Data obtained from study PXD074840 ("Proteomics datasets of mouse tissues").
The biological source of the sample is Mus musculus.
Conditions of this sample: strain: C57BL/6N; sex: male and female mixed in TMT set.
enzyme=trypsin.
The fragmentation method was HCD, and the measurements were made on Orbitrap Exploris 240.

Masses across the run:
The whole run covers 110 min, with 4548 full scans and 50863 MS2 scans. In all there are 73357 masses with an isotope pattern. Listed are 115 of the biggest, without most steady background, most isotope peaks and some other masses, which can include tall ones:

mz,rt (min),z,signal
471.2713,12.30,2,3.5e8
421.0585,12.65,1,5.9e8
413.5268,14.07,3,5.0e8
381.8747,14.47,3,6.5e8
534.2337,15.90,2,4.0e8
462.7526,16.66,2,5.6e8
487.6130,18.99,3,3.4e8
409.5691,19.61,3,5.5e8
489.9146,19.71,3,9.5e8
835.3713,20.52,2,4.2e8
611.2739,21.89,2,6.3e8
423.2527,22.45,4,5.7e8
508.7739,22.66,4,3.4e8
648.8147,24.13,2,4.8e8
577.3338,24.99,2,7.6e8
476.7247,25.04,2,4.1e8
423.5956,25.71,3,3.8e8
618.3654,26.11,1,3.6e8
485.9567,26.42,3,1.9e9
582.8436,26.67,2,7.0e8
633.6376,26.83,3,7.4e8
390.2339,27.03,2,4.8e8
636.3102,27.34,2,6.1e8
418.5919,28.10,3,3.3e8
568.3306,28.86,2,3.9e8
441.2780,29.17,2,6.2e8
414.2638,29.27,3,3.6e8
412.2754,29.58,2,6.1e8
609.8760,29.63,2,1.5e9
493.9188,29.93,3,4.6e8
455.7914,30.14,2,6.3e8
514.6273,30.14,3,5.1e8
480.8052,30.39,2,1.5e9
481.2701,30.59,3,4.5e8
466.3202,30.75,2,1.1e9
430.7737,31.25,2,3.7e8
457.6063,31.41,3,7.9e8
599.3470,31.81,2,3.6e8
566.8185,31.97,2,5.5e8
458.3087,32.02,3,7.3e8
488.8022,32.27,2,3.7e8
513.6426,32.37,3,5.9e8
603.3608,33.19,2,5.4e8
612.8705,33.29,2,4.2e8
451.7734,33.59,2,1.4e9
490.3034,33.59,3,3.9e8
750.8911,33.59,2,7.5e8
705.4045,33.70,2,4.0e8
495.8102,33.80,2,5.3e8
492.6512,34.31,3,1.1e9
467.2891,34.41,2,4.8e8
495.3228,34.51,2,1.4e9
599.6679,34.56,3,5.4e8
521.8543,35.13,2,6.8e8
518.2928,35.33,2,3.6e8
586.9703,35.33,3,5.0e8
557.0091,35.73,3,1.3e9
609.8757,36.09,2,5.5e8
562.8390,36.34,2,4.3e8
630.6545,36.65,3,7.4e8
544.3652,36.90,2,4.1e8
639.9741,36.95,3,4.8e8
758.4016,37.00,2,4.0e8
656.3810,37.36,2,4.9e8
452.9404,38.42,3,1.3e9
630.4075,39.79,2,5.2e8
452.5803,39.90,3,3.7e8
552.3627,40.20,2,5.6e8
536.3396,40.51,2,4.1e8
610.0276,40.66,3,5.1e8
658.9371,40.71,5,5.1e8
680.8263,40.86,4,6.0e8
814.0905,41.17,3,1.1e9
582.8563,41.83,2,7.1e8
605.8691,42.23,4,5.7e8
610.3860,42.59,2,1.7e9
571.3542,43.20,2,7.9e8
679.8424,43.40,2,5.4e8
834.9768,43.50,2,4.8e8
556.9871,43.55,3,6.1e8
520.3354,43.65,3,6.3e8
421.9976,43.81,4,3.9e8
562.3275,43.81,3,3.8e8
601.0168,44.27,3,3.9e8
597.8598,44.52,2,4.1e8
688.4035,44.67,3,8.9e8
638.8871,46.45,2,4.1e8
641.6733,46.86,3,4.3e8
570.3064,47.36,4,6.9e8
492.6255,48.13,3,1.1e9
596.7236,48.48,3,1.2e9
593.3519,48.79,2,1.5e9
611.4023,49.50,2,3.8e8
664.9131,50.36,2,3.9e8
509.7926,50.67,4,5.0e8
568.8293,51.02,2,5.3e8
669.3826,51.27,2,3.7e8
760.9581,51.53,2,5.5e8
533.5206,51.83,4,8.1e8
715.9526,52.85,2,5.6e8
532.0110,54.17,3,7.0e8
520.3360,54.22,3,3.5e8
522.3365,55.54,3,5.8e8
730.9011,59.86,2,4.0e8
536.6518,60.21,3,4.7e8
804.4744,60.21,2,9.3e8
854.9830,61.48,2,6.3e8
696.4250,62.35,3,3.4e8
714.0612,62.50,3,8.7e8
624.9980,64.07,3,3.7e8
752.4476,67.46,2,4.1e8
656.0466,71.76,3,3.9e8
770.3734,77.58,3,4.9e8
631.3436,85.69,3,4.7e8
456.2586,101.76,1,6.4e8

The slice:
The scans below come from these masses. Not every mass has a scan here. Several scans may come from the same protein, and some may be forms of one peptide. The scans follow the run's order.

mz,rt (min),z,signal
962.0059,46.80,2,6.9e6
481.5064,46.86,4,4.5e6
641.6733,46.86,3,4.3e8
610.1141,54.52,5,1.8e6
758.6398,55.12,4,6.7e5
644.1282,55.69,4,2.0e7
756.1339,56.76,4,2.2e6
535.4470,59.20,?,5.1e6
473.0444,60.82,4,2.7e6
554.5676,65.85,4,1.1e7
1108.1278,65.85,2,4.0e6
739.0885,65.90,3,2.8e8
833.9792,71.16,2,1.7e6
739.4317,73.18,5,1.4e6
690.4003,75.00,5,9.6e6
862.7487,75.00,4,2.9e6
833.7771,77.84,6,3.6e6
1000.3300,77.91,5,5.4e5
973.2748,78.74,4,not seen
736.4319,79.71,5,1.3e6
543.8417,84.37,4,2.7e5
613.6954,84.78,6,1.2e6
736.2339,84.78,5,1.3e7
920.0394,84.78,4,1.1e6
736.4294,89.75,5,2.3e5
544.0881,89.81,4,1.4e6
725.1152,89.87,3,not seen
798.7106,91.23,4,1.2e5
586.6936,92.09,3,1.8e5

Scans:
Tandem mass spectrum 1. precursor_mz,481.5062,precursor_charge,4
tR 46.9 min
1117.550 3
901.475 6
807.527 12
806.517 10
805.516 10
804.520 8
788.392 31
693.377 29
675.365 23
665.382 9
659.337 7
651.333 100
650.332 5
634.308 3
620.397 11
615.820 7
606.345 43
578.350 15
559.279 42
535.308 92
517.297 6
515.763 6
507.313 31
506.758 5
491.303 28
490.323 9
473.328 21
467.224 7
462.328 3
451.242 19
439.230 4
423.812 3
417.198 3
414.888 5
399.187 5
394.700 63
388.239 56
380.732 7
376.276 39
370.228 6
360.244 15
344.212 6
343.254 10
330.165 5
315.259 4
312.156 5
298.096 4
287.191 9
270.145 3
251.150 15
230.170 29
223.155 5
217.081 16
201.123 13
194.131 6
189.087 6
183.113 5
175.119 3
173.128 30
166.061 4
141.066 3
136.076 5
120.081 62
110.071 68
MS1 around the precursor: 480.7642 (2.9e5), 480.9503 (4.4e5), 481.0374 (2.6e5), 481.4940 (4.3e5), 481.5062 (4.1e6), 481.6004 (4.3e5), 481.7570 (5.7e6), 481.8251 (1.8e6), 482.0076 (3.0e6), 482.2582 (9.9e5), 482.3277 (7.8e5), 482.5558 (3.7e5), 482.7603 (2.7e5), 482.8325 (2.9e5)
Ions assigned: 376.276: y1 +K[TMT6plex] | 491.303: y2 +D | 651.333: y3 +C[Carbamidomethyl] | 788.392: y4 +H | 394.700: y4^2 | 901.475: y5 +L | 451.242: y5^2 | 515.763: y6^2 +E | 1117.550: y7 +S | 559.279: y7^2 | 615.820: y8^2 +L | 659.337: y9^2 +S | 287.191: b1 +[TMT6plex]-G | 388.239: b2 +T | 535.308: b3 +F | 606.345: b4 +A | 693.377: b5 +S | 634.308: y3-NH3 | 506.758: y6-H2O^2 | 650.332: y9-H2O^2 | 370.228: b2-H2O | 517.297: b3-H2O | 675.365: b5-H2O | 360.244: a2 | 507.313: a3 | 578.350: a4 | 665.382: a5 | 173.128: internal-SL-CO | 183.113: internal-SL-H2O | 189.087: internal-SE-CO | 201.123: internal-SL | 217.081: internal-SE | 223.155: internal-LH-CO | 251.150: internal-LH | 298.096: internal-HC[Carbamidomethyl] | 312.156: internal-LSE-H2O | 330.165: internal-LSE | 417.198: internal-SLSE | 467.224: internal-SELH | 110.071: immonium H | 120.081: immonium F | 230.170: intact tag
Best candidate: [TMT6plex]-GTFASLSELHC[Carbamidomethyl]DK[TMT6plex], probability 99%

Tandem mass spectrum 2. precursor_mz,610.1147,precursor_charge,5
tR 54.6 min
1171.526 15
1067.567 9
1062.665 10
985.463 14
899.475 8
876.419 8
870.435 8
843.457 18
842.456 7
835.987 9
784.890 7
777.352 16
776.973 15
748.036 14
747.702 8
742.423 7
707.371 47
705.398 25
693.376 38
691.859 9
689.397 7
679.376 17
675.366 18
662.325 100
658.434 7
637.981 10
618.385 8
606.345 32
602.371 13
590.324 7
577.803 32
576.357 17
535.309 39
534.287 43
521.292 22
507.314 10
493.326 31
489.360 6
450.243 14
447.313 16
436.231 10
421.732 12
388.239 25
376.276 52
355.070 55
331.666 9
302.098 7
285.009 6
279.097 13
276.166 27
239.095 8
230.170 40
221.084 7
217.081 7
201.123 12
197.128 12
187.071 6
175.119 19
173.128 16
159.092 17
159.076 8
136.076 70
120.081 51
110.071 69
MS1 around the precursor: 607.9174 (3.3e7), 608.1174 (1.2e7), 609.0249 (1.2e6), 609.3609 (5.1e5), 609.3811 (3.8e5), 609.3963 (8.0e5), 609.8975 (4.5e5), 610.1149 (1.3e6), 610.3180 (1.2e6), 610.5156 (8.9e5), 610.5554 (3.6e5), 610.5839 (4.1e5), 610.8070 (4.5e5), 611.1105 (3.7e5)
Relative to scan 1, this peptide measures about 1123.54 Da heavier. Recurring here: that scan's b2, b3, b4 and b5.
Ions assigned: 175.119: y1 +R | 436.231: y3 +NF | 662.325: y5 +PE | 331.666: y5^2 | 777.352: y6 +D | 876.419: y7 +V | 637.981: y13^3 | 747.702: y16^3 +SEL | 388.239: b2 +[TMT6plex]-GT | 535.309: b3 +F | 606.345: b4 +A | 693.376: b5 +S | 675.366: b5-H2O | 507.314: a3 | 110.071: immonium H | 120.081: immonium F | 230.170: intact tag | 748.036: y16^3 iso1
Best candidate: [TMT6plex]-GTFASLSELH[Oxidation]C[Carbamidomethyl]DK[TMT6plex]LHVDPENFR, probability 55%; [TMT6plex]-GTFASLSELHC[Carbamidomethyl]DK[TMT6plex]LH[Oxidation]VDPENFR, probability 15%
Positional isomers that this scan does not fully resolve.

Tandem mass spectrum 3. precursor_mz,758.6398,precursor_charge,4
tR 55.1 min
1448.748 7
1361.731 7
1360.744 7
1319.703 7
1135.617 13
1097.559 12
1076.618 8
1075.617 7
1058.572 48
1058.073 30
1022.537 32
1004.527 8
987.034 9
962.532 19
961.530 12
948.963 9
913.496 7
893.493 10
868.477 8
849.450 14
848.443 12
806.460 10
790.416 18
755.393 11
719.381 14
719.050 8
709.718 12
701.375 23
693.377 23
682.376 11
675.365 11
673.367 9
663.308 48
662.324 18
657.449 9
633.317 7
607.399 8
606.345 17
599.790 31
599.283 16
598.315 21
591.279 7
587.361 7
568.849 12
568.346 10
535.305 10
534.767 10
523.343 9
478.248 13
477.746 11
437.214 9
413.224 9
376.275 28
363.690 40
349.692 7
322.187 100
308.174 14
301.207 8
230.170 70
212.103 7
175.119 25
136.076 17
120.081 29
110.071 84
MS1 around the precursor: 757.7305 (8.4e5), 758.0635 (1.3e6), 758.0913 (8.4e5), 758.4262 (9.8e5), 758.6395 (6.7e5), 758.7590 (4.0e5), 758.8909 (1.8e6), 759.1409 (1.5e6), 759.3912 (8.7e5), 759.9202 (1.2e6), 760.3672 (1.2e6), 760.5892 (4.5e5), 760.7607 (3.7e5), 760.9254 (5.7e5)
Relative to scan 1, the neutral mass is about 1108.53 Da heavier. Shared peaks include scan 1's b3, b4 and b5. Shifted by that mass, divided by the ion's charge: scan 1's y4^2 to 948.963 (y13^2 here).
Ions assigned: 175.119: y1 +R | 322.187: y2 +F | 437.214: y3 +N[Deamidated] | 663.308: y5 +PE | 948.963: y13^2 | 535.305: b3 +[TMT6plex]-GTF | 606.345: b4 +A | 693.377: b5 +S | 806.460: b6 +L | 893.493: b7 +S | 1022.537: b8 +E | 1135.617: b9 +L | 673.367: b14^3 | 719.050: b15^3 +H | 790.416: b17^3 +VD | 675.365: b5-H2O | 1004.527: b8-H2O | 110.071: immonium H | 120.081: immonium F | 230.170: intact tag | 719.381: b15^3 iso1
Best candidate: [TMT6plex]-GTFASLSELHC[Carbamidomethyl]DK[TMT6plex]LHVDPEN[Deamidated]FR, probability 99%

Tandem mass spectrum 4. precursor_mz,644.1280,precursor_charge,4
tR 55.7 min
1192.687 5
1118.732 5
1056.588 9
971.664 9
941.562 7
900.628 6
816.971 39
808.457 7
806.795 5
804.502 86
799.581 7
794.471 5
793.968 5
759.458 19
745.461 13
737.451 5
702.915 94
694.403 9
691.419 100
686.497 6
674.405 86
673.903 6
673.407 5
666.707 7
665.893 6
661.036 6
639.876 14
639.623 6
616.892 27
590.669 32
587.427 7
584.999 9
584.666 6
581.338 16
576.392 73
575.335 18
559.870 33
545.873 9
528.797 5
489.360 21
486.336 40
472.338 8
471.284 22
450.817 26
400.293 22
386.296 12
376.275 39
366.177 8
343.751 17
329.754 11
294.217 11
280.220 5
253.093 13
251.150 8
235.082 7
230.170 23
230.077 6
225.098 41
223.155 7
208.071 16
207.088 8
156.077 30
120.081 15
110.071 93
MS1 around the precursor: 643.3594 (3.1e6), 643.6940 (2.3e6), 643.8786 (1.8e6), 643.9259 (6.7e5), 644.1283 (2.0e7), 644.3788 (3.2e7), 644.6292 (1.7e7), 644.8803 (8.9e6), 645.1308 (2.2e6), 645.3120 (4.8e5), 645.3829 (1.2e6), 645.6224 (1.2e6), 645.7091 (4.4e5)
Ions assigned: 376.275: y1 +K[TMT6plex] | 489.360: y2 +L | 576.392: y3 +S | 691.419: y4 +D | 804.502: y5 +L | 941.562: y6 +H | 471.284: y6^2 | 1056.588: y7 +N[Deamidated] | 528.797: y7^2 | 587.427: b1 +[TMT6plex]-K[TMT6plex] | 294.217: b1^2 | 686.497: b2 +V | 343.751: b2^2 | 799.581: b3 +I | 400.293: b3^2 | 900.628: b4 +T | 450.817: b4^2 | 971.664: b5 +A | 486.336: b5^2 | 1118.732: b6 +F | 559.870: b6^2 | 616.892: b7^2 +N | 674.405: b8^2 +D | 702.915: b9^2 +G | 759.458: b10^2 +L | 816.971: b11^2 +N[Deamidated] | 590.669: b12^3 +H | 666.707: b14^3 +LD | 472.338: y2-NH3 | 673.407: y4-H2O | 665.893: b8-NH3^2 | 694.403: b9-NH3^2 | 808.457: b11-NH3^2 | 639.623: precursor-H2O^4 | 639.876: precursor-NH3^4 | 223.155: internal-HL-CO | 225.098: internal-N[Deamidated]H-CO | 230.077: internal-ND | 251.150: internal-HL | 253.093: internal-N[Deamidated]H | 366.177: internal-LN[Deamidated]H | 110.071: immonium H | 120.081: immonium F | 230.170: intact tag
Best candidate: [TMT6plex]-K[TMT6plex]VITAFNDGLN[Deamidated]HLDSLK[TMT6plex], probability 99%

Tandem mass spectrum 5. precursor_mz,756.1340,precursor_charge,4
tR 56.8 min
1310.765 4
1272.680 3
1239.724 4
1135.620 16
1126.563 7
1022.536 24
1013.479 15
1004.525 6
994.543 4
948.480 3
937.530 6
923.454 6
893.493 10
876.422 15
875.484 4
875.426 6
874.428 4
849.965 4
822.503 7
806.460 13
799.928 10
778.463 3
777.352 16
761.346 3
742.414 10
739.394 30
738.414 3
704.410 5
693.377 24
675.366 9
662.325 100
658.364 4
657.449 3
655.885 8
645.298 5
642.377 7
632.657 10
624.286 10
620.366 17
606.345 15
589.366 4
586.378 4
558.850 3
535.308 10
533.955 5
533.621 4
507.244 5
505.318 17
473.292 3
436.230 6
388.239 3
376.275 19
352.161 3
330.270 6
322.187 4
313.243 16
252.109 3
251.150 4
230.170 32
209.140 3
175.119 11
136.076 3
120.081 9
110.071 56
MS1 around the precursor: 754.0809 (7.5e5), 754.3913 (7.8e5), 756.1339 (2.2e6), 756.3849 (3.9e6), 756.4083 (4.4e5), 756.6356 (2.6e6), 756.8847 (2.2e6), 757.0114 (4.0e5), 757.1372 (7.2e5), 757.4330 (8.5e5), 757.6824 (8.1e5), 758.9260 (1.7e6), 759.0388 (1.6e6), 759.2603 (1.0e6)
Relative to scan 3, the neutral mass is about 10.02 Da lighter. Recurring here: that scan's b4, b5, b6, b7, b8, b9, y1 and y2.
Ions assigned: 175.119: y1 +R | 322.187: y2 +F | 436.230: y3 +N | 662.325: y5 +PE | 777.352: y6 +D | 876.422: y7 +V | 1013.479: y8 +H | 507.244: y8^2 | 1126.563: y9 +L | 742.414: y10^2 +K[TMT6plex] | 799.928: y11^2 +D | 533.621: y11^3 | 875.426: y12^2 +C[Trioxidation] | 388.239: b2 +[TMT6plex]-GT | 535.308: b3 +F | 606.345: b4 +A | 693.377: b5 +S | 806.460: b6 +L | 893.493: b7 +S | 1022.536: b8 +E | 1135.620: b9 +L | 1272.680: b10 +H | 948.480: b13^2 +C[Trioxidation]DK[TMT6plex] | 632.657: b13^3 | 645.298: y5-NH3 | 675.366: b5-H2O | 875.484: b7-H2O | 1004.525: b8-H2O | 778.463: a6 | 994.543: a8 | 251.150: internal-LH | 352.161: internal-HVD | 473.292: internal-DK[TMT6plex] | 586.378: internal-DK[TMT6plex]L | 624.286: internal-C[Trioxidation]DK[TMT6plex] | 761.346: internal-HC[Trioxidation]DK[TMT6plex] | 110.071: immonium H | 120.081: immonium F | 230.170: intact tag | 533.955: y11^3 iso1
Best candidate: [TMT6plex]-GTFASLSELHC[Trioxidation]DK[TMT6plex]LHVDPENFR, probability 90%

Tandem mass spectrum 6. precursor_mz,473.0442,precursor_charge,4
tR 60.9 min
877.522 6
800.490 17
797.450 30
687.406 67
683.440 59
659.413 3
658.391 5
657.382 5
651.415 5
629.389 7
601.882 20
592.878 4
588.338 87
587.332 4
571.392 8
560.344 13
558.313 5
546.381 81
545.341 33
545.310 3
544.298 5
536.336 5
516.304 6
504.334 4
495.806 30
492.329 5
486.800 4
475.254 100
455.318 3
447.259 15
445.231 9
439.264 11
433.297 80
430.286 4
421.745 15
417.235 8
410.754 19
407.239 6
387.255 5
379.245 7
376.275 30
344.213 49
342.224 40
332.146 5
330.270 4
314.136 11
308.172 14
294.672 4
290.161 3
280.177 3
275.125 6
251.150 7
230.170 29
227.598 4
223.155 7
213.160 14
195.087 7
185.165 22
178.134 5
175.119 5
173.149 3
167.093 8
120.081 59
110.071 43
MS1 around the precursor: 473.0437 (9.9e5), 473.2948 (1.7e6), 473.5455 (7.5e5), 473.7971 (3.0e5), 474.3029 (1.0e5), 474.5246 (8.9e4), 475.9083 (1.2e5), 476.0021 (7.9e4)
Ions assigned: 376.275: y1 +K[TMT6plex] | 433.297: y2 +G | 546.381: y3 +L | 683.440: y4 +H | 342.224: y4^2 | 410.754: y5^2 +H | 877.522: y6 +G | 439.264: y6^2 | 495.806: y7^2 +L | 545.341: y8^2 +V | 601.882: y9^2 +I | 651.415: y10^2 +V | 344.213: b1 +[TMT6plex]-N | 475.254: b2 +M | 588.338: b3 +I | 687.406: b4 +V | 800.490: b5 +I | 447.259: a2 | 560.344: a3 | 659.413: a4 | 167.093: internal-GH-CO | 185.165: internal-IV-CO | 195.087: internal-GH | 213.160: internal-IV | 223.155: internal-HL-CO | 251.150: internal-HL | 275.125: internal-HH | 308.172: internal-LGH | 332.146: internal-GHH | 407.239: internal-VLGH | 445.231: internal-LGHH | 110.071: immonium H | 230.170: intact tag
Best candidate: [TMT6plex]-NMIVIVLGHHLGK[TMT6plex], probability 99%

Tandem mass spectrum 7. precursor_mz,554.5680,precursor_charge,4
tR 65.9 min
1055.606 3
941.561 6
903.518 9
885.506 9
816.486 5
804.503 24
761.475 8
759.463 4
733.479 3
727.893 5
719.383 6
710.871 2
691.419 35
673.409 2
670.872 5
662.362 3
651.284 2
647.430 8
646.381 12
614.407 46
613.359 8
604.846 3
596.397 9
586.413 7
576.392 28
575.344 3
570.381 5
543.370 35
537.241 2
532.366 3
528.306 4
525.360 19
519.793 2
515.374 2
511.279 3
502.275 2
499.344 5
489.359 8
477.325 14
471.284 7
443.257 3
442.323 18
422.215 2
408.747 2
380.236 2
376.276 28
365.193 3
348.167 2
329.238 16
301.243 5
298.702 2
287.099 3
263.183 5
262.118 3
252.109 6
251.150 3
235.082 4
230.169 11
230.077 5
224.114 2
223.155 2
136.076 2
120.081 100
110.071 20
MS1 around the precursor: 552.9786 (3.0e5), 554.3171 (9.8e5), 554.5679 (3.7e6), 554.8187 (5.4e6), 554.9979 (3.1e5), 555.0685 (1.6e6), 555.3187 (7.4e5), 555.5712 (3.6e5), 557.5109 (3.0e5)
Against scan 4, this peptide measures about 358.24 Da lighter. Recurring here: scan 4's y1, y2, y3, y4, y5, y6 and y6^2.
Ions assigned: 376.276: y1 +K[TMT6plex] | 489.359: y2 +L | 576.392: y3 +S | 691.419: y4 +D | 804.503: y5 +L | 941.561: y6 +H | 471.284: y6^2 | 1055.606: y7 +N | 528.306: y7^2 | 613.359: y9^2 +GL | 670.872: y10^2 +D | 727.893: y11^2 +N | 329.238: b1 +[TMT6plex]-V | 442.323: b2 +I | 543.370: b3 +T | 614.407: b4 +A | 761.475: b5 +F | 673.409: y4-H2O | 519.793: y7-NH3^2 | 604.846: y9-NH3^2 | 662.362: y10-NH3^2 | 719.383: y11-NH3^2 | 525.360: b3-H2O | 596.397: b4-H2O | 301.243: a1 | 515.374: a3 | 586.413: a4 | 733.479: a5 | 223.155: internal-HL-CO | 224.114: internal-NH-CO | 230.077: internal-ND | 251.150: internal-HL | 252.109: internal-NH | 262.118: internal-FN | 287.099: internal-NDG | 365.193: internal-LNH | 422.215: internal-GLNH | 110.071: immonium H | 120.081: immonium F | 230.169: intact tag
Best candidate: [TMT6plex]-VITAFNDGLNHLDSLK[TMT6plex], probability 99%
Further peaks fit a co-eluting peptide: [TMT6plex]-TLMALGSLAVTK[TMT6plex], 3+, precursor 555.01. Ions: 477.325: y2 | 575.344: b3 | 646.381: b4 | 647.430: y4 | 759.463: b5 | 816.486: b6 | 903.518: b7

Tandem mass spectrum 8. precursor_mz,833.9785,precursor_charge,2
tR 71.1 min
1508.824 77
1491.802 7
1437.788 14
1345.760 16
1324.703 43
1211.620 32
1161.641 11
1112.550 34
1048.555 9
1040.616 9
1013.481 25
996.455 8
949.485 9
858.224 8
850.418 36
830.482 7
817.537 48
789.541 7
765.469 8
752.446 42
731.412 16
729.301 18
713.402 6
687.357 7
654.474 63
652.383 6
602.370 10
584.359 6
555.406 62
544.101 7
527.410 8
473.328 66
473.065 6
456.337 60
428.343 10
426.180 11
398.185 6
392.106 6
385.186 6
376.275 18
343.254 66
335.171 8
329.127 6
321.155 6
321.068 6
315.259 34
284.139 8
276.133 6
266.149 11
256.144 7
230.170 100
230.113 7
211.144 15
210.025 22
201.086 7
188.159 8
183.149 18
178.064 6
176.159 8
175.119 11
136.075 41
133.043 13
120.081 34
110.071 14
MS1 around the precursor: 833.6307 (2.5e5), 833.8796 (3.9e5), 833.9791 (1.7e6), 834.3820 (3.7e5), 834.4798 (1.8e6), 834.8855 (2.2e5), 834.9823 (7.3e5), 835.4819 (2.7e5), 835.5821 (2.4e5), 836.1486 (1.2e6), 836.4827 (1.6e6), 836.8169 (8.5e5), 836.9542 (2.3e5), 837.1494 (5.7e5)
Ions assigned: 850.418: y6 | 1013.481: y7 +Y | 1112.550: y8 +V | 1211.620: y9 +V | 1324.703: y10 +L | 343.254: b1 +[TMT6plex]-L | 456.337: b2 +L | 555.406: b3 +V | 654.474: b4 +V | 817.537: b5 +Y | 321.155: y2-NH3 | 996.455: y7-NH3 | 315.259: a1 | 428.343: a2 | 527.410: a3 | 789.541: a5 | 230.113: internal-TQ | 256.144: internal-PW-CO | 284.139: internal-PW | 385.186: internal-PWT | 136.075: immonium Y | 230.170: intact tag
Best candidate: [TMT6plex]-LLVVYPWTQRY, probability 99%

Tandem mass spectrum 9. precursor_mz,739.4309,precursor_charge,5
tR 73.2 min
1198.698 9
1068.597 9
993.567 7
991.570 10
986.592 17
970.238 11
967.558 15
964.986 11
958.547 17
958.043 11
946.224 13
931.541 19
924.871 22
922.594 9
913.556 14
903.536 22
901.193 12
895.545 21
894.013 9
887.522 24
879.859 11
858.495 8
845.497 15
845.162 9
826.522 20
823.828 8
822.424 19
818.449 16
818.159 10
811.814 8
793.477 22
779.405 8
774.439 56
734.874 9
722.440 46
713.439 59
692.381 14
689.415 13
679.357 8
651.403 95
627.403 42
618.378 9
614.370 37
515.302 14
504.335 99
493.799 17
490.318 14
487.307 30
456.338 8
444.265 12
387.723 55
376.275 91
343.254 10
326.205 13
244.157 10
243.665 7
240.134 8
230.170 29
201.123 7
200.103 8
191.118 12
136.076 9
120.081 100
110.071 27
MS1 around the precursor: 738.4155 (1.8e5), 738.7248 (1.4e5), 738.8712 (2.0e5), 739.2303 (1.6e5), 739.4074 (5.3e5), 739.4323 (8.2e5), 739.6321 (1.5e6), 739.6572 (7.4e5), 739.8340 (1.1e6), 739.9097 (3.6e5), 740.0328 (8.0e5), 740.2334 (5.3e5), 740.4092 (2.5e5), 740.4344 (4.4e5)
Ions assigned: 376.275: y1 +K[TMT6plex] | 504.335: y2 +Q | 651.403: y3 +F | 326.205: y3^2 | 722.440: y4 +A | 793.477: y5 +A | 343.254: b1 +[TMT6plex]-L | 456.338: b2 +L | 627.403: b4 +GN | 774.439: b5 +M[Oxidation] | 887.522: b6 +I | 986.592: b7 +V | 845.162: b19^3 | 901.193: b21^3 +PA | 924.871: b22^3 +A | 967.558: b23^3 +Q | 487.307: y2-NH3 | 244.157: y2-NH3^2 | 922.594: b7-CH4SO | 200.103: internal-AQ | 240.134: internal-PAA | 110.071: immonium H | 120.081: immonium F | 230.170: intact tag | 845.497: b19^3 iso1
Best candidate: [TMT6plex]-LLGNM[Oxidation]IVIVLGHHLGK[TMT6plex]DFTPAAQAAFQK[TMT6plex], probability 99%
Further peaks fit a co-eluting peptide: [TMT6plex]-IGDVVLSIDGISAQGMTHLEAQNK[TMT6plex], 4+, precursor 739.41. Ions: 490.318: y2 | 515.302: b3 | 614.370: b4 | 618.378: y3 | 689.415: y4 | 713.439: b5 | 826.522: b6 | 913.556: b7 | 931.541: y6 | 1068.597: y7

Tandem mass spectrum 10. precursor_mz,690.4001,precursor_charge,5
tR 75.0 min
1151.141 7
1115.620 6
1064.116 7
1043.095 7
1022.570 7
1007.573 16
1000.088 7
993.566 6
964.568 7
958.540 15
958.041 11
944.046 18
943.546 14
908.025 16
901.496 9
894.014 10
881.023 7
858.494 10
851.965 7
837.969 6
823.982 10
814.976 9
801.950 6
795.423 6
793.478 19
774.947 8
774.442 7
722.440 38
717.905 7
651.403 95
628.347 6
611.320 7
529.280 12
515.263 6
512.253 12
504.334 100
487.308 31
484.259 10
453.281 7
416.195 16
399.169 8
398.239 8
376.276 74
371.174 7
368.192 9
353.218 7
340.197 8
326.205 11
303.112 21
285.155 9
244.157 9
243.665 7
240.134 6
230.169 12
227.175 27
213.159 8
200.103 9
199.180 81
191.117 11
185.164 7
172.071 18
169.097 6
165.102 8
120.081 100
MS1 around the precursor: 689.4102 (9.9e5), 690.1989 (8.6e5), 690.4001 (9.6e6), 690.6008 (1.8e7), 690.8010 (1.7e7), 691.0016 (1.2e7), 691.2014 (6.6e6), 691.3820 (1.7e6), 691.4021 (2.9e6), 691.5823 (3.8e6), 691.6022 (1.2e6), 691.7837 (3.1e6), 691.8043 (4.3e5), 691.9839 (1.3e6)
Compared with scan 9, this peptide measures about 245.15 Da lighter. Shared peaks include scan 9's y1, y2, y3, y3^2, y4 and y5. Moved by the same mass: that scan's b5 to 529.280.
Ions assigned: 376.276: y1 +K[TMT6plex] | 504.334: y2 +Q | 651.403: y3 +F | 326.205: y3^2 | 722.440: y4 +A | 793.478: y5 +A | 227.175: b2 +LL | 398.239: b4 +GN | 529.280: b5 +M | 487.308: y2-NH3 | 244.157: y2-NH3^2 | 512.253: b5-NH3 | 199.180: a2 | 169.097: internal-PA | 172.071: internal-GN | 185.164: internal-IV-CO | 200.103: internal-AQ | 213.159: internal-IV | 240.134: internal-PAA | 285.155: internal-LGN | 303.112: internal-GNM | 368.192: internal-PAAQ | 416.195: internal-LGNM | 120.081: immonium F | 230.169: intact tag
Best candidate: LLGNMIVIVLGHHLGK[TMT6plex]DFTPAAQAAFQK[TMT6plex], probability 90%

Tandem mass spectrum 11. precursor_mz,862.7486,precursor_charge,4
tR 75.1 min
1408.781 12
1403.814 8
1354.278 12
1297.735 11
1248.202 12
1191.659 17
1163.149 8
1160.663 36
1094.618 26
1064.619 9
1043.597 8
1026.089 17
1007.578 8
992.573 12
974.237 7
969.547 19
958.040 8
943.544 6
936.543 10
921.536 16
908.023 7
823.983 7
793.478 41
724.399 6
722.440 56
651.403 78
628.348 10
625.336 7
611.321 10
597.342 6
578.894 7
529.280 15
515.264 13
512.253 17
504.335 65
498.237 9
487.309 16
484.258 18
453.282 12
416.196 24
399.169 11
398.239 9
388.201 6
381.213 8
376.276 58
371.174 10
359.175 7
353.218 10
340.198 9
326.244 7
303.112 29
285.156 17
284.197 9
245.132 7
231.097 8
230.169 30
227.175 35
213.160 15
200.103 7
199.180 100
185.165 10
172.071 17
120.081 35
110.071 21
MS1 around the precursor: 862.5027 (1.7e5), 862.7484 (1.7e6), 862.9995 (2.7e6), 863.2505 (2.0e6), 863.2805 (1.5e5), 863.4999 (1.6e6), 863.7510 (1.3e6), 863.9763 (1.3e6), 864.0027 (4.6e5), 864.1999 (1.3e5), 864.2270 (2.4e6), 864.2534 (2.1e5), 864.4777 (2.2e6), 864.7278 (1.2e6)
Same neutral mass as scan 10, at another charge and at about the same time. The peaks in common include scan 10's b2, b4, b5, y1, y2, y3, y4 and y5.
Ions assigned: 376.276: y1 +K[TMT6plex] | 504.335: y2 +Q | 651.403: y3 +F | 722.440: y4 +A | 793.478: y5 +A | 921.536: y6 +Q | 992.573: y7 +A | 1160.663: y9 +PA | 1408.781: y11 +FT | 969.547: y14^2 +GK[TMT6plex]D | 1026.089: y15^2 +L | 1094.618: y16^2 +H | 1163.149: y17^2 +H | 1191.659: y18^2 +G | 1248.202: y19^2 +L | 1297.735: y20^2 +V | 1354.278: y21^2 +I | 1403.814: y22^2 +V | 227.175: b2 +LL | 284.197: b3 +G | 398.239: b4 +N | 529.280: b5 +M | 487.309: y2-NH3 | 381.213: b4-NH3 | 512.253: b5-NH3 | 625.336: b6-NH3 | 199.180: a2 | 172.071: internal-GN | 185.165: internal-IV-CO | 200.103: internal-AQ | 213.160: internal-IV | 245.132: internal-MI | 285.156: internal-LGN | 303.112: internal-GNM | 326.244: internal-IVI | 359.175: internal-NMI | 416.196: internal-LGNM | 110.071: immonium H | 120.081: immonium F | 230.169: intact tag
Best candidate: LLGNMIVIVLGHHLGK[TMT6plex]DFTPAAQAAFQK[TMT6plex], probability 99%

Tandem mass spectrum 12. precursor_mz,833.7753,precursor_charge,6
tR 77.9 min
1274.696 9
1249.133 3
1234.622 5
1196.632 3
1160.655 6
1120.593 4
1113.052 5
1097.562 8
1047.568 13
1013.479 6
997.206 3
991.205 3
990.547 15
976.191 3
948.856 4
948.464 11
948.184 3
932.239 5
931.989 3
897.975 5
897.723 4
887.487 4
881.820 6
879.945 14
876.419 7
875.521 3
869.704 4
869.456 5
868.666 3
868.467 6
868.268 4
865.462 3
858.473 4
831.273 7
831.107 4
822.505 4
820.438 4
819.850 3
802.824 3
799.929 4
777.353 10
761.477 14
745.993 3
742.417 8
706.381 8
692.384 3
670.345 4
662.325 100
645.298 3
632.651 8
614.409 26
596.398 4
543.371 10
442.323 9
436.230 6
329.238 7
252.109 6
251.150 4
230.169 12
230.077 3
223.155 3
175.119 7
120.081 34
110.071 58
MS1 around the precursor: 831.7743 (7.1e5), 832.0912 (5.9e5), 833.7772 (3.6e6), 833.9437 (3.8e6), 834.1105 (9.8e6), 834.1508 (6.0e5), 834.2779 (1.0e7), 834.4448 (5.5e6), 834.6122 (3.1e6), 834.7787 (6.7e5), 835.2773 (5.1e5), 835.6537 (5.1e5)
Compared with scan 7, the neutral mass is about 2782.37 Da heavier. Shared peaks include that scan's b1, b2, b3, b4 and b5.
Ions assigned: 175.119: y1 +R | 436.230: y3 +NF | 662.325: y5 +PE | 777.353: y6 +D | 876.419: y7 +V | 1013.479: y8 +H | 742.417: y10^2 +K[TMT6plex]L | 799.929: y11^2 +D | 879.945: y12^2 +C[Carbamidomethyl] | 632.651: y13^3 +H | 670.345: y14^3 +L | 1113.052: y16^2 +SE | 329.238: b1 +[TMT6plex]-V | 442.323: b2 +I | 543.371: b3 +T | 614.409: b4 +A | 761.477: b5 +F | 875.521: b6 +N | 990.547: b7 +D | 1047.568: b8 +G | 1160.655: b9 +L | 1274.696: b10 +N | 706.381: b11^2 +H | 820.438: b13^2 +LD | 858.473: b20^3 | 887.487: b21^3 +S | 997.206: b24^3 +LSE | 645.298: y5-NH3 | 596.398: b4-H2O | 223.155: internal-HL-CO | 230.077: internal-ND | 251.150: internal-HL | 252.109: internal-NH | 110.071: immonium H | 120.081: immonium F | 230.169: intact tag
Best candidate: [TMT6plex]-VITAFNDGLNHLDSLK[TMT6plex]GTFASLSELHC[Carbamidomethyl]DK[TMT6plex]LHVDPENFR, probability 99%

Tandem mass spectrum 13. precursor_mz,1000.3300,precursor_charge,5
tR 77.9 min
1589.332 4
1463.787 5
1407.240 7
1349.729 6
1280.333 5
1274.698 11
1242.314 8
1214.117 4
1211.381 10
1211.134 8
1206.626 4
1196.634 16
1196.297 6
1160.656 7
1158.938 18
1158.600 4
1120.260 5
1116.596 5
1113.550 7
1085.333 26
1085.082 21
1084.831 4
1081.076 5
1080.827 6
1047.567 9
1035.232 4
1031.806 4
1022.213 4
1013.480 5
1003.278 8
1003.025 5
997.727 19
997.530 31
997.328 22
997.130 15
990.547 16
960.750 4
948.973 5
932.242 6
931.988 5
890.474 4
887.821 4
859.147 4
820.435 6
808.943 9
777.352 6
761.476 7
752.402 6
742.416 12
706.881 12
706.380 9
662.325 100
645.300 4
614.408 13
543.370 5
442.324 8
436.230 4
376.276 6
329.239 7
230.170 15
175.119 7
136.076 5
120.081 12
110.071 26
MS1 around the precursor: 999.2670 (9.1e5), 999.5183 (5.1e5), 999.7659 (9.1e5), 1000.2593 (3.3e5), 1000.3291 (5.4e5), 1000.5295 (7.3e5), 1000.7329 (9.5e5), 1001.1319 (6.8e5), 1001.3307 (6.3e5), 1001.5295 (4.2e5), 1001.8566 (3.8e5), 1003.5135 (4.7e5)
The same neutral mass as scan 12, in a different charge state and at about the same time. Shared peaks include scan 12's b11^2, b13^2, y1, y3, y5, y6, y8 and y10^2.
Ions assigned: 175.119: y1 +R | 436.230: y3 +NF | 662.325: y5 +PE | 777.352: y6 +D | 1013.480: y8 +HV | 742.416: y10^2 +K[TMT6plex]L | 1120.260: y25^3 | 1158.600: y26^3 +D | 1196.297: y27^3 +L | 329.239: b1 +[TMT6plex]-V | 442.324: b2 +I | 543.370: b3 +T | 614.408: b4 +A | 761.476: b5 +F | 990.547: b7 +ND | 1047.567: b8 +G | 1160.656: b9 +L | 1274.698: b10 +N | 706.380: b11^2 +H | 820.435: b13^2 +LD | 645.300: y5-NH3 | 110.071: immonium H | 120.081: immonium F | 230.170: intact tag | 706.881: b11^2 iso1 | 1196.634: y27^3 iso1
Best candidate: [TMT6plex]-VITAFNDGLNHLDSLK[TMT6plex]GTFASLSELHC[Carbamidomethyl]DK[TMT6plex]LHVDPENFR, probability 90%

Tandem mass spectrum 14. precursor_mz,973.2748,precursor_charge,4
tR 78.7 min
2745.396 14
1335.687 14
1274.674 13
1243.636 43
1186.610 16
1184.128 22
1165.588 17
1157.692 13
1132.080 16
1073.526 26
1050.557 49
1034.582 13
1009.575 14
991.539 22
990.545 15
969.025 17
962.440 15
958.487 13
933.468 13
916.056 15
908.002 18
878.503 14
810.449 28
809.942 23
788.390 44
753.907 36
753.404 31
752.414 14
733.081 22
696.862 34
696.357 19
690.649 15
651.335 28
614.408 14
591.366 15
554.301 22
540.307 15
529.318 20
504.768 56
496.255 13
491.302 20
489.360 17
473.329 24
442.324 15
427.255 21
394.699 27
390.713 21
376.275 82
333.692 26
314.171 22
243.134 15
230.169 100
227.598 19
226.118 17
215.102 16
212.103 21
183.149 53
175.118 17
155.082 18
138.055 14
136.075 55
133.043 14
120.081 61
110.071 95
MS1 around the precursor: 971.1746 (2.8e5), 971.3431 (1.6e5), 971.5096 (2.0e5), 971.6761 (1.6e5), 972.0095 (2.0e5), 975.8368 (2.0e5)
Relative to scan 12, the neutral mass is about 1107.54 Da lighter. Shared peaks include that scan's b2, b4 and b7.
Ions assigned: 376.275: y1 +K[TMT6plex] | 491.302: y2 +D | 651.335: y3 +C[Carbamidomethyl] | 788.390: y4 +H | 394.699: y4^2 | 442.324: b2 +[TMT6plex]-VI | 614.408: b4 +TA | 990.545: b7 +FND | 733.081: b16^3 | 969.025: precursor-NH3^4 | 110.071: immonium H | 120.081: immonium F | 133.043: immonium C(cam) | 230.169: intact tag
Best candidate: [TMT6plex]-VITAFNDGLNHLDSLK[TMT6plex]GTFASLSELHC[Carbamidomethyl]DK[TMT6plex], probability 90%

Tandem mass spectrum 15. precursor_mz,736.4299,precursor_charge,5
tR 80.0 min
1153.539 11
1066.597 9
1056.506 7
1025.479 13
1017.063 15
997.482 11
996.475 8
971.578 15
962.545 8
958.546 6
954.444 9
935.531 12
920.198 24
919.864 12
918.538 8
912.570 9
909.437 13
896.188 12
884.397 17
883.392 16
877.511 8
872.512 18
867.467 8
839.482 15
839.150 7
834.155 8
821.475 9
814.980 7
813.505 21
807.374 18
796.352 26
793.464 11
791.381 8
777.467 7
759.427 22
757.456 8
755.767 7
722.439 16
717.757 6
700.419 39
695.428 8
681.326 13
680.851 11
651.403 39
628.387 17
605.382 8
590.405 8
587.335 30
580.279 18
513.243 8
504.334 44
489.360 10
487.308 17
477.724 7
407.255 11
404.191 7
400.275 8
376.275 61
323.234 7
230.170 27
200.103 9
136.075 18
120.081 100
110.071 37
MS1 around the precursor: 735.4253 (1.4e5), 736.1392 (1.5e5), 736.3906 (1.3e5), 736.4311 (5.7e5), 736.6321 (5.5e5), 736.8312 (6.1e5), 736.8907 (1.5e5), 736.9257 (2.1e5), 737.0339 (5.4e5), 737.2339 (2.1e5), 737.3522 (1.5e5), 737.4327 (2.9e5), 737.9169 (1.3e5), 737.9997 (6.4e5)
Compared with scan 11, this peptide measures about 230.15 Da heavier. Recurring here: that scan's y1, y2, y3 and y4. Moved by the same mass: that scan's b4 to 628.387, b5 to 759.427.
Ions assigned: 376.275: y1 +K[TMT6plex] | 504.334: y2 +Q | 651.403: y3 +F | 722.439: y4 +A | 628.387: b4 | 759.427: b5 +M | 872.512: b6 +I | 971.578: b7 +V | 757.456: b17^3 | 896.188: b21^3 | 919.864: b22^3 +A | 962.545: b23^3 +Q | 487.308: y2-NH3 | 200.103: internal-AQ | 110.071: immonium H | 120.081: immonium F | 230.170: intact tag | 920.198: b22^3 iso1
Best candidate: [TMT6plex]-LLGN[Deamidated]MIVIVLGHHLGK[TMT6plex]DFTPAAQAAFQK[TMT6plex], probability 85%

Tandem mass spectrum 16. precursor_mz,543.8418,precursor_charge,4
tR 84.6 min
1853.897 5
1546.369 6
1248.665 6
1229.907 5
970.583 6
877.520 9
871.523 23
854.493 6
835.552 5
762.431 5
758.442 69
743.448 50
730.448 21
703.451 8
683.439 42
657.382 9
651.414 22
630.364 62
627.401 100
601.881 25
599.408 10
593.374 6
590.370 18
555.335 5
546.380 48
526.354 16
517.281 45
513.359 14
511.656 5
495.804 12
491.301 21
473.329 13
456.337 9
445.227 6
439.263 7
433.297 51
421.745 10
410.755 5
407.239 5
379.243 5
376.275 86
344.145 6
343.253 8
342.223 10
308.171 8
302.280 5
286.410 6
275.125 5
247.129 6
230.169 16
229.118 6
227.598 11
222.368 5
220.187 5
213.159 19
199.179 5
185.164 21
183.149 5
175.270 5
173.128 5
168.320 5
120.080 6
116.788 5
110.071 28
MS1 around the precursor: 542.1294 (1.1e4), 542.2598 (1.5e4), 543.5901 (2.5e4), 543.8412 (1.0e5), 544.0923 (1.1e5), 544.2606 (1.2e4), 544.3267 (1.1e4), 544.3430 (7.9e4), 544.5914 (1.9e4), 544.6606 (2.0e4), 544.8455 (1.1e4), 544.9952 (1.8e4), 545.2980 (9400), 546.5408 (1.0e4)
Against scan 6, the neutral mass is about 283.19 Da heavier. Recurring here: that scan's y4, y4^2, y5^2, y6, y6^2, y7^2, y9^2 and y10^2. Shifted by that mass: that scan's b1 to 627.401 (b4 here), b2 to 758.442 (b5 here), b3 to 871.523 (b6 here).
Ions assigned: 376.275: y1 +K[TMT6plex] | 433.297: y2 +G | 546.380: y3 +L | 683.439: y4 +H | 342.223: y4^2 | 410.755: y5^2 +H | 877.520: y6 +G | 439.263: y6^2 | 495.804: y7^2 +L | 601.881: y9^2 +IV | 651.414: y10^2 +V | 343.253: b1 +[TMT6plex]-L | 456.337: b2 +L | 513.359: b3 +G | 627.401: b4 +N | 758.442: b5 +M | 871.523: b6 +I | 593.374: y9-NH3^2 | 854.493: b6-NH3 | 599.408: a4 | 730.448: a5 | 185.164: internal-IV-CO | 213.159: internal-IV | 247.129: internal-HH-CO | 275.125: internal-HH | 308.171: internal-LGH | 407.239: internal-VLGH | 445.227: internal-LGHH | 110.071: immonium H | 230.169: intact tag
Best candidate: [TMT6plex]-LLGNMIVIVLGHHLGK[TMT6plex], probability 99%

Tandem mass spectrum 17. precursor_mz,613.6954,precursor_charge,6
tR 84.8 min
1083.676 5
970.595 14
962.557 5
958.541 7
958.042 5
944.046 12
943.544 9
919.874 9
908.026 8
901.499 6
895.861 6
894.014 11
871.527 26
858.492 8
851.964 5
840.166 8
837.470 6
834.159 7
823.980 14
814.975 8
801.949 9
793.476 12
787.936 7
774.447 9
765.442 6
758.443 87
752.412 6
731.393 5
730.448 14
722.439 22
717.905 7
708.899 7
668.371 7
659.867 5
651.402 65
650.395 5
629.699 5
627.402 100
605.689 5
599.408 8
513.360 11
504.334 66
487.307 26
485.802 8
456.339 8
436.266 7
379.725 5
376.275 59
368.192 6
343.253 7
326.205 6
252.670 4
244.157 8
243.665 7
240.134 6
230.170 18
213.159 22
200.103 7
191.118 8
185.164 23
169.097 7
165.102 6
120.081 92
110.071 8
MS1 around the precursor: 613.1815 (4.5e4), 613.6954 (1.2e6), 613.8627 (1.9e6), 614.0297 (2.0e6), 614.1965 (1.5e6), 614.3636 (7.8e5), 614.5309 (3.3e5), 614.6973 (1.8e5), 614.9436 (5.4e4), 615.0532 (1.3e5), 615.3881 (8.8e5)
Against scan 11, the neutral mass is about 229.16 Da heavier. Recurring here: scan 11's y1, y2, y3, y4 and y5. Shifted by that mass: that scan's b2 to 456.339, b3 to 513.360, b4 to 627.402, b5 to 758.443.
Ions assigned: 376.275: y1 +K[TMT6plex] | 504.334: y2 +Q | 252.670: y2^2 | 651.402: y3 +F | 326.205: y3^2 | 722.439: y4 +A | 793.476: y5 +A | 343.253: b1 +[TMT6plex]-L | 456.339: b2 +L | 513.360: b3 +G | 627.402: b4 +N | 758.443: b5 +M | 871.527: b6 +I | 970.595: b7 +V | 1083.676: b8 +I | 895.861: b21^3 | 487.307: y2-NH3 | 244.157: y2-NH3^2 | 599.408: a4 | 730.448: a5 | 169.097: internal-PA | 185.164: internal-IV-CO | 200.103: internal-AQ | 213.159: internal-IV | 240.134: internal-PAA | 368.192: internal-PAAQ | 110.071: immonium H | 120.081: immonium F | 230.170: intact tag
Best candidate: [TMT6plex]-LLGNMIVIVLGHHLGK[TMT6plex]DFTPAAQAAFQK[TMT6plex], probability 99%

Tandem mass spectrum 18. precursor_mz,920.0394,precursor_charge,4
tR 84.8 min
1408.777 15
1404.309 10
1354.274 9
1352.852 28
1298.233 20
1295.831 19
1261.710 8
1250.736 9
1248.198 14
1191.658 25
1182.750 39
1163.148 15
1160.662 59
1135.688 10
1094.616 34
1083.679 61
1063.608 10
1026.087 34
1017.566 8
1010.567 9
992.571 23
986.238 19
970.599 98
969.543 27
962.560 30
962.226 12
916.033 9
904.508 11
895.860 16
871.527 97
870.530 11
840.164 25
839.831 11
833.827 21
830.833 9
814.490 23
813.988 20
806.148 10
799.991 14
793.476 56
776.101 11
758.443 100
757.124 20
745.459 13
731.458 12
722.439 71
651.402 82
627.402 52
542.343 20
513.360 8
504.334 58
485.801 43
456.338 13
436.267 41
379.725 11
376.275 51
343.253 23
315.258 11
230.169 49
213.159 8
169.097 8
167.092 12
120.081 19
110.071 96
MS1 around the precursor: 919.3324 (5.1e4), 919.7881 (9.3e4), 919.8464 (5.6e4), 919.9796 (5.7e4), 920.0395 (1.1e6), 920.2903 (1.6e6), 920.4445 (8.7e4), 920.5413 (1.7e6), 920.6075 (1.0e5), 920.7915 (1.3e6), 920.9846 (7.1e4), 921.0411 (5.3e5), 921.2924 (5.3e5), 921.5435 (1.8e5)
Same neutral mass as scan 17, in a different charge state and at about the same time. The peaks in common include that scan's b7, b8, b21^3, y1, y2, y3, y4 and y5.
Ions assigned: 376.275: y1 +K[TMT6plex] | 504.334: y2 +Q | 651.402: y3 +F | 722.439: y4 +A | 793.476: y5 +A | 992.571: y7 +AQ | 1063.608: y8 +A | 1160.662: y9 +P | 1261.710: y10 +T | 1408.777: y11 +F | 969.543: y14^2 +GK[TMT6plex]D | 1026.087: y15^2 +L | 1094.616: y16^2 +H | 1163.148: y17^2 +H | 1191.658: y18^2 +G | 1248.198: y19^2 +L | 1354.274: y21^2 +IV | 343.253: b1 +[TMT6plex]-L | 456.338: b2 +L | 513.360: b3 +G | 627.402: b4 +N | 758.443: b5 +M | 871.527: b6 +I | 970.599: b7 +V | 1083.679: b8 +I | 1182.750: b9 +V | 1295.831: b10 +L | 1352.852: b11 +G | 745.459: b12^2 +H | 813.988: b13^2 +H | 870.530: b14^2 +L | 757.124: b17^3 +GK[TMT6plex]D | 806.148: b18^3 +F | 839.831: b19^3 +T | 895.860: b21^3 +PA | 962.226: b23^3 +AQ | 904.508: y6-NH3 | 1250.736: b19-NH3^2 | 315.258: a1 | 169.097: internal-PA | 213.159: internal-IV | 110.071: immonium H | 120.081: immonium F | 230.169: intact tag | 814.490: b13^2 iso1 | 840.164: b19^3 iso1 | 962.560: b23^3 iso1
Best candidate: [TMT6plex]-LLGNMIVIVLGHHLGK[TMT6plex]DFTPAAQAAFQK[TMT6plex], probability 99%

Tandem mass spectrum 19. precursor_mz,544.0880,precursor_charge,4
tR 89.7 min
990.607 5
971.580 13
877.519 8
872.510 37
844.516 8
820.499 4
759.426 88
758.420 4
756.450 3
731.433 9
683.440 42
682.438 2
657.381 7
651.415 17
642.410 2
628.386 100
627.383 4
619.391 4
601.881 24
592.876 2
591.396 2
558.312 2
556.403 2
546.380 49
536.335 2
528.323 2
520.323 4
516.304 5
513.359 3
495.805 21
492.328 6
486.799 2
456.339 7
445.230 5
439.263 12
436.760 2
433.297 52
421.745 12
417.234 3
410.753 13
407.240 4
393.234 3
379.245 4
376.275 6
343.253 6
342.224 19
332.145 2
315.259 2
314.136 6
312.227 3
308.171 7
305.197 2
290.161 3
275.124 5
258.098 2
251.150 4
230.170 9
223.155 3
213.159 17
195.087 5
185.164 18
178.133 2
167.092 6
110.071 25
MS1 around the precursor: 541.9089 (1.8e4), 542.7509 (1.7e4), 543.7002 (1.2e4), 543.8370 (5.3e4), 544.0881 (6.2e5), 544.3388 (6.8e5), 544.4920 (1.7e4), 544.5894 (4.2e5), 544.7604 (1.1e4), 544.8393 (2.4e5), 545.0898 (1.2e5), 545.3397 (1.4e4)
Compared with scan 16, this peptide measures about 0.98 Da heavier. The peaks in common include that scan's y4, y4^2, y5^2, y6, y6^2, y7^2, y9^2 and y10^2. Moved by the same mass: scan 16's b4 to 628.386, b5 to 759.426, b6 to 872.510.
Ions assigned: 376.275: y1 +K[TMT6plex] | 433.297: y2 +G | 546.380: y3 +L | 683.440: y4 +H | 342.224: y4^2 | 820.499: y5 +H | 410.753: y5^2 | 877.519: y6 +G | 439.263: y6^2 | 990.607: y7 +L | 495.805: y7^2 | 601.881: y9^2 +IV | 651.415: y10^2 +V | 343.253: b1 +[TMT6plex]-L | 456.339: b2 +L | 513.359: b3 +G | 628.386: b4 +N[Deamidated] | 759.426: b5 +M | 872.510: b6 +I | 971.580: b7 +V | 315.259: a1 | 731.433: a5 | 844.516: a6 | 167.092: internal-GH-CO | 185.164: internal-IV-CO | 195.087: internal-GH | 213.159: internal-IV | 223.155: internal-HL-CO | 251.150: internal-HL | 275.124: internal-HH | 308.171: internal-LGH | 312.227: internal-VIV | 332.145: internal-GHH | 407.240: internal-VLGH | 445.230: internal-LGHH | 110.071: immonium H | 230.170: intact tag
Best candidate: [TMT6plex]-LLGN[Deamidated]MIVIVLGHHLGK[TMT6plex], probability 99%

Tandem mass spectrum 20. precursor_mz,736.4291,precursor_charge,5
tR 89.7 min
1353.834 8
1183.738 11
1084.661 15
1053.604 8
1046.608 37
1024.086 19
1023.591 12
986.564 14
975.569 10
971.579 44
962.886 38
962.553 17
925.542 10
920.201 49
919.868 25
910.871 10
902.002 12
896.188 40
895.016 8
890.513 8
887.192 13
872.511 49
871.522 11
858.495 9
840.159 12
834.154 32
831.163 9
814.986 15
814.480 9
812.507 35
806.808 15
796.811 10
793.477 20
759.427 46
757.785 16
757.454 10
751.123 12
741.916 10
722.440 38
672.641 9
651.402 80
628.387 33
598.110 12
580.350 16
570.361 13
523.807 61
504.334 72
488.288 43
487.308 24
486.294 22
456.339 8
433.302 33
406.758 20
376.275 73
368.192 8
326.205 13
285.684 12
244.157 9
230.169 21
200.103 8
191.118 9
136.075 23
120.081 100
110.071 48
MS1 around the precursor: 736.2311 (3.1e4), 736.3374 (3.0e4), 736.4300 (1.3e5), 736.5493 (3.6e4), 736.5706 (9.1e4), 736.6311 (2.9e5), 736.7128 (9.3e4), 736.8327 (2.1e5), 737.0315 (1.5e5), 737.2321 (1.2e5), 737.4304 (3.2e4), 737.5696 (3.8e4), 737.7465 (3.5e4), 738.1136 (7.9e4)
Same precursor as scan 15, but 10 min later. The peaks in common include that scan's b17^3, b21^3, b22^3, b23^3, y1, y2, y3 and y4.
Ions assigned: 376.275: y1 +K[TMT6plex] | 504.334: y2 +Q | 651.402: y3 +F | 326.205: y3^2 | 722.440: y4 +A | 793.477: y5 +A | 456.339: b2 +[TMT6plex]-LL | 628.387: b4 +GN[Deamidated] | 759.427: b5 +M | 872.511: b6 +I | 971.579: b7 +V | 1084.661: b8 +I | 1183.738: b9 +V | 1353.834: b11 +LG | 814.480: b13^2 +HH | 757.454: b17^3 | 840.159: b19^3 +FT | 896.188: b21^3 +PA | 919.868: b22^3 +A | 962.553: b23^3 +Q | 487.308: y2-NH3 | 244.157: y2-NH3^2 | 200.103: internal-AQ | 368.192: internal-PAAQ | 110.071: immonium H | 120.081: immonium F | 230.169: intact tag | 757.785: b17^3 iso1 | 814.986: b13^2 iso1 | 920.201: b22^3 iso1 | 962.886: b23^3 iso1
Best candidate: [TMT6plex]-LLGN[Deamidated]MIVIVLGHHLGK[TMT6plex]DFTPAAQAAFQK[TMT6plex], probability 95%

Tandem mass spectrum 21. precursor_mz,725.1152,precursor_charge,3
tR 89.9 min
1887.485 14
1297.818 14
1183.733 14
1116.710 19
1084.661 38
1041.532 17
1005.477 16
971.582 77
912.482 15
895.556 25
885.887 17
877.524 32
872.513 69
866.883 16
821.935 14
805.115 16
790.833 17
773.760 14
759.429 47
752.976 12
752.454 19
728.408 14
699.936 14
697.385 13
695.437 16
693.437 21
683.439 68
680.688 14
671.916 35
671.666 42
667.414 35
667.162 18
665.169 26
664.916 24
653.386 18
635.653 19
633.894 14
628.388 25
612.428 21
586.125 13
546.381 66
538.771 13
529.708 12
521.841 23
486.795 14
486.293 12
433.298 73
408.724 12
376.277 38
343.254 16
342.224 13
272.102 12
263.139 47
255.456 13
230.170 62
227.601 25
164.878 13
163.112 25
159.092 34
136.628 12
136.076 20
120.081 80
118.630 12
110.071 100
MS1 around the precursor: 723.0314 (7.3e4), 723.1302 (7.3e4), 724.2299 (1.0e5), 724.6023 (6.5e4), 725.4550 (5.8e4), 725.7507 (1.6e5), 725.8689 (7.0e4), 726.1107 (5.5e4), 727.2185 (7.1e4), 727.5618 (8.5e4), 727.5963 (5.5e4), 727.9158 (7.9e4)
The same neutral mass as scan 19, in a different charge state and at about the same time. Recurring here: that scan's b6, b7, y1, y2, y3, y4, y4^2 and y6.
Ions assigned: 376.277: y1 +K[TMT6plex] | 433.298: y2 +G | 546.381: y3 +L | 683.439: y4 +H | 342.224: y4^2 | 877.524: y6 +GH | 343.254: b1 +[TMT6plex]-L | 628.388: b4 +LGN[Deamidated] | 759.429: b5 +M | 872.513: b6 +I | 971.582: b7 +V | 1084.661: b8 +I | 1183.733: b9 +V | 110.071: immonium H | 230.170: intact tag
Best candidate: [TMT6plex]-LLGN[Deamidated]MIVIVLGHHLGK[TMT6plex], probability 95%

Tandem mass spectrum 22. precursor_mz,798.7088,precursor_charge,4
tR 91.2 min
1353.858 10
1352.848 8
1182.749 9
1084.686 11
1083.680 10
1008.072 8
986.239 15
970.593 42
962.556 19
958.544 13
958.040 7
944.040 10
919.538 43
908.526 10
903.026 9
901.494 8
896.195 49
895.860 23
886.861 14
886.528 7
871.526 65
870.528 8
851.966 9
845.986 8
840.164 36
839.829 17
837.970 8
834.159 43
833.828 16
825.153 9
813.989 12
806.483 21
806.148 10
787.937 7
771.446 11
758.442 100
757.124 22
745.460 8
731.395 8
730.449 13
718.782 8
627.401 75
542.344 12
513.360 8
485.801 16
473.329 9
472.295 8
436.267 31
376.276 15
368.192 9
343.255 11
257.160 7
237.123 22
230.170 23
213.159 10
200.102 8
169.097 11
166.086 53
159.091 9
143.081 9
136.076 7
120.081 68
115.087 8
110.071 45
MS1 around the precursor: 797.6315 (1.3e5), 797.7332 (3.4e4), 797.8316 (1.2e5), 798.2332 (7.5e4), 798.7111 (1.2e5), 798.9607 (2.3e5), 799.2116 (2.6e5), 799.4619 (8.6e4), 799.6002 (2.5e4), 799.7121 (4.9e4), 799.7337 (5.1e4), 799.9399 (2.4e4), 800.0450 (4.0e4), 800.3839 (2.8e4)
Compared with scan 18, the neutral mass is about 485.32 Da lighter. Recurring here: scan 18's b11, b12^2, b13^2, b14^2, b17^3, b18^3, b19^3 and b21^3. Moved by the same mass, divided by the ion's charge: scan 18's y3 to 166.086 (y1 here), y4 to 237.123 (y2 here), y16^2 to 851.966 (y14^2 here).
Ions assigned: 166.086: y1 +F | 237.123: y2 +A | 851.966: y14^2 | 343.255: b1 +[TMT6plex]-L | 513.360: b3 +LG | 627.401: b4 +N | 758.442: b5 +M | 871.526: b6 +I | 970.593: b7 +V | 1083.680: b8 +I | 1182.749: b9 +V | 1352.848: b11 +LG | 745.460: b12^2 +H | 813.989: b13^2 +H | 870.528: b14^2 +L | 718.782: b16^3 +GK[TMT6plex] | 757.124: b17^3 +D | 806.148: b18^3 +F | 839.829: b19^3 +T | 895.860: b21^3 +PA | 919.538: b22^3 +A | 730.449: a5 | 115.087: internal-AA-CO | 143.081: internal-AA | 169.097: internal-PA | 200.102: internal-AQ | 213.159: internal-IV | 368.192: internal-PAAQ | 110.071: immonium H | 120.081: immonium F | 230.170: intact tag | 806.483: b18^3 iso1 | 840.164: b19^3 iso1 | 896.195: b21^3 iso1 | 1084.686: b8 iso1 | 1353.858: b11 iso1
Best candidate: [TMT6plex]-LLGNMIVIVLGHHLGK[TMT6plex]DFTPAAQAAF, probability 99%

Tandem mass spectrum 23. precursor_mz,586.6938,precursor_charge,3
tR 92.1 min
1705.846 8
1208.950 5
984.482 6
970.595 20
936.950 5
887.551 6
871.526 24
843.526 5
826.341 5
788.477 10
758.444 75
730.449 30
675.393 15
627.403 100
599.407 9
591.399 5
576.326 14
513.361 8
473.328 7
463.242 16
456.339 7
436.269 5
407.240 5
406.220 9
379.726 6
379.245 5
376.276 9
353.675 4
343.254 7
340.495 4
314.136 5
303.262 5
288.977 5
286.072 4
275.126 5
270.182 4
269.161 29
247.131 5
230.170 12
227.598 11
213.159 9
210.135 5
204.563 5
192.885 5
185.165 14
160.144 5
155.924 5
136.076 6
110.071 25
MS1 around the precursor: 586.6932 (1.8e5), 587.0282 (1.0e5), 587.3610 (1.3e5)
Compared with scan 16, this peptide measures about 414.28 Da lighter. Shared peaks include that scan's b1, b2, b3, b4, b5 and b6. Shifted by that mass: scan 16's y4 to 269.161 (y2 here), y6 to 463.242 (y4 here).
Ions assigned: 269.161: y2 +HL | 406.220: y3 +H | 463.242: y4 +G | 576.326: y5 +L | 675.393: y6 +V | 788.477: y7 +I | 887.551: y8 +V | 343.254: b1 +[TMT6plex]-L | 456.339: b2 +L | 513.361: b3 +G | 627.403: b4 +N | 758.444: b5 +M | 871.526: b6 +I | 970.595: b7 +V | 599.407: a4 | 730.449: a5 | 185.165: internal-IV-CO | 213.159: internal-IV | 247.131: internal-HH-CO | 270.182: internal-VLG | 275.126: internal-HH | 407.240: internal-VLGH | 110.071: immonium H | 230.170: intact tag
Best candidate: [TMT6plex]-LLGNMIVIVLGHHL, probability 99%

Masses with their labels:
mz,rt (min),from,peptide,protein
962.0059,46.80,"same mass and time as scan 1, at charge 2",[TMT6plex]-GTFASLSELHC[Carbamidomethyl]DK[TMT6plex],Hbb-bs (or a close relative)
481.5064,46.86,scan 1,[TMT6plex]-GTFASLSELHC[Carbamidomethyl]DK[TMT6plex],Hbb-bs (or a close relative)
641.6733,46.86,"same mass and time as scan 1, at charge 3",[TMT6plex]-GTFASLSELHC[Carbamidomethyl]DK[TMT6plex],Hbb-bs (or a close relative)
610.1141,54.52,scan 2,[TMT6plex]-GTFASLSELH[Oxidation]C[Carbamidomethyl]DK[TMT6plex]LHVDPENFR (uncertain),"Hbb-bs (or a close relative), if the peptide is right"
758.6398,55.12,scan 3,[TMT6plex]-GTFASLSELHC[Carbamidomethyl]DK[TMT6plex]LHVDPEN[Deamidated]FR,Hbb-bs (or a close relative)
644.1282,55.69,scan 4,[TMT6plex]-K[TMT6plex]VITAFNDGLN[Deamidated]HLDSLK[TMT6plex],Hbb-bs
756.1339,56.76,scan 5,[TMT6plex]-GTFASLSELHC[Trioxidation]DK[TMT6plex]LHVDPENFR,Hbb-bs (or a close relative)
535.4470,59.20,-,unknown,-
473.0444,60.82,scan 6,[TMT6plex]-NMIVIVLGHHLGK[TMT6plex],Hbb-bs
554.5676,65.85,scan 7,[TMT6plex]-VITAFNDGLNHLDSLK[TMT6plex],Hbb-bs
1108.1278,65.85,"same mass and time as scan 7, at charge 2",[TMT6plex]-VITAFNDGLNHLDSLK[TMT6plex],Hbb-bs
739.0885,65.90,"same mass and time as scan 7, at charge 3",[TMT6plex]-VITAFNDGLNHLDSLK[TMT6plex],Hbb-bs
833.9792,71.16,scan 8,[TMT6plex]-LLVVYPWTQRY,Hbb-bs (or a close relative)
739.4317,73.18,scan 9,[TMT6plex]-LLGNM[Oxidation]IVIVLGHHLGK[TMT6plex]DFTPAAQAAFQK[TMT6plex],Hbb-bs
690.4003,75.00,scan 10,LLGNMIVIVLGHHLGK[TMT6plex]DFTPAAQAAFQK[TMT6plex],Hbb-bs
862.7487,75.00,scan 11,LLGNMIVIVLGHHLGK[TMT6plex]DFTPAAQAAFQK[TMT6plex],Hbb-bs
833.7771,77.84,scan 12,[TMT6plex]-VITAFNDGLNHLDSLK[TMT6plex]GTFASLSELHC[Carbamidomethyl]DK[TMT6plex]LHVDPENFR,Hbb-bs
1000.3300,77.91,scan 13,[TMT6plex]-VITAFNDGLNHLDSLK[TMT6plex]GTFASLSELHC[Carbamidomethyl]DK[TMT6plex]LHVDPENFR,Hbb-bs
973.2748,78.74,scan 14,[TMT6plex]-VITAFNDGLNHLDSLK[TMT6plex]GTFASLSELHC[Carbamidomethyl]DK[TMT6plex],Hbb-bs
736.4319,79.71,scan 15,[TMT6plex]-LLGN[Deamidated]MIVIVLGHHLGK[TMT6plex]DFTPAAQAAFQK[TMT6plex],Hbb-bs
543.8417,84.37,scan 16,[TMT6plex]-LLGNMIVIVLGHHLGK[TMT6plex],Hbb-bs
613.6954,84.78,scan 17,[TMT6plex]-LLGNMIVIVLGHHLGK[TMT6plex]DFTPAAQAAFQK[TMT6plex],Hbb-bs
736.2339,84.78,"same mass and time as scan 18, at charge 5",[TMT6plex]-LLGNMIVIVLGHHLGK[TMT6plex]DFTPAAQAAFQK[TMT6plex],Hbb-bs
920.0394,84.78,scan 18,[TMT6plex]-LLGNMIVIVLGHHLGK[TMT6plex]DFTPAAQAAFQK[TMT6plex],Hbb-bs
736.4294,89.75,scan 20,[TMT6plex]-LLGN[Deamidated]MIVIVLGHHLGK[TMT6plex]DFTPAAQAAFQK[TMT6plex],Hbb-bs
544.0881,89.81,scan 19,[TMT6plex]-LLGN[Deamidated]MIVIVLGHHLGK[TMT6plex],Hbb-bs
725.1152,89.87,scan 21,[TMT6plex]-LLGN[Deamidated]MIVIVLGHHLGK[TMT6plex],Hbb-bs
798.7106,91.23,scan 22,[TMT6plex]-LLGNMIVIVLGHHLGK[TMT6plex]DFTPAAQAAF,Hbb-bs
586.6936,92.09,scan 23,[TMT6plex]-LLGNMIVIVLGHHL,Hbb-bs

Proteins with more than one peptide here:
- Scans 1, 3, 4, 5, 6, 7, 8, 9, 10, 11, 12, 13, 14, 15, 16, 17, 18, 19, 20, 21, 22 and 23: 12 peptides of Beta-globin (Hbb-bs, A8DUK4). These scans cover residues 32-42 and 67-133 of its 147 residues. 3 of the peptides could also come from a close relative. Scan 2 may belong here too.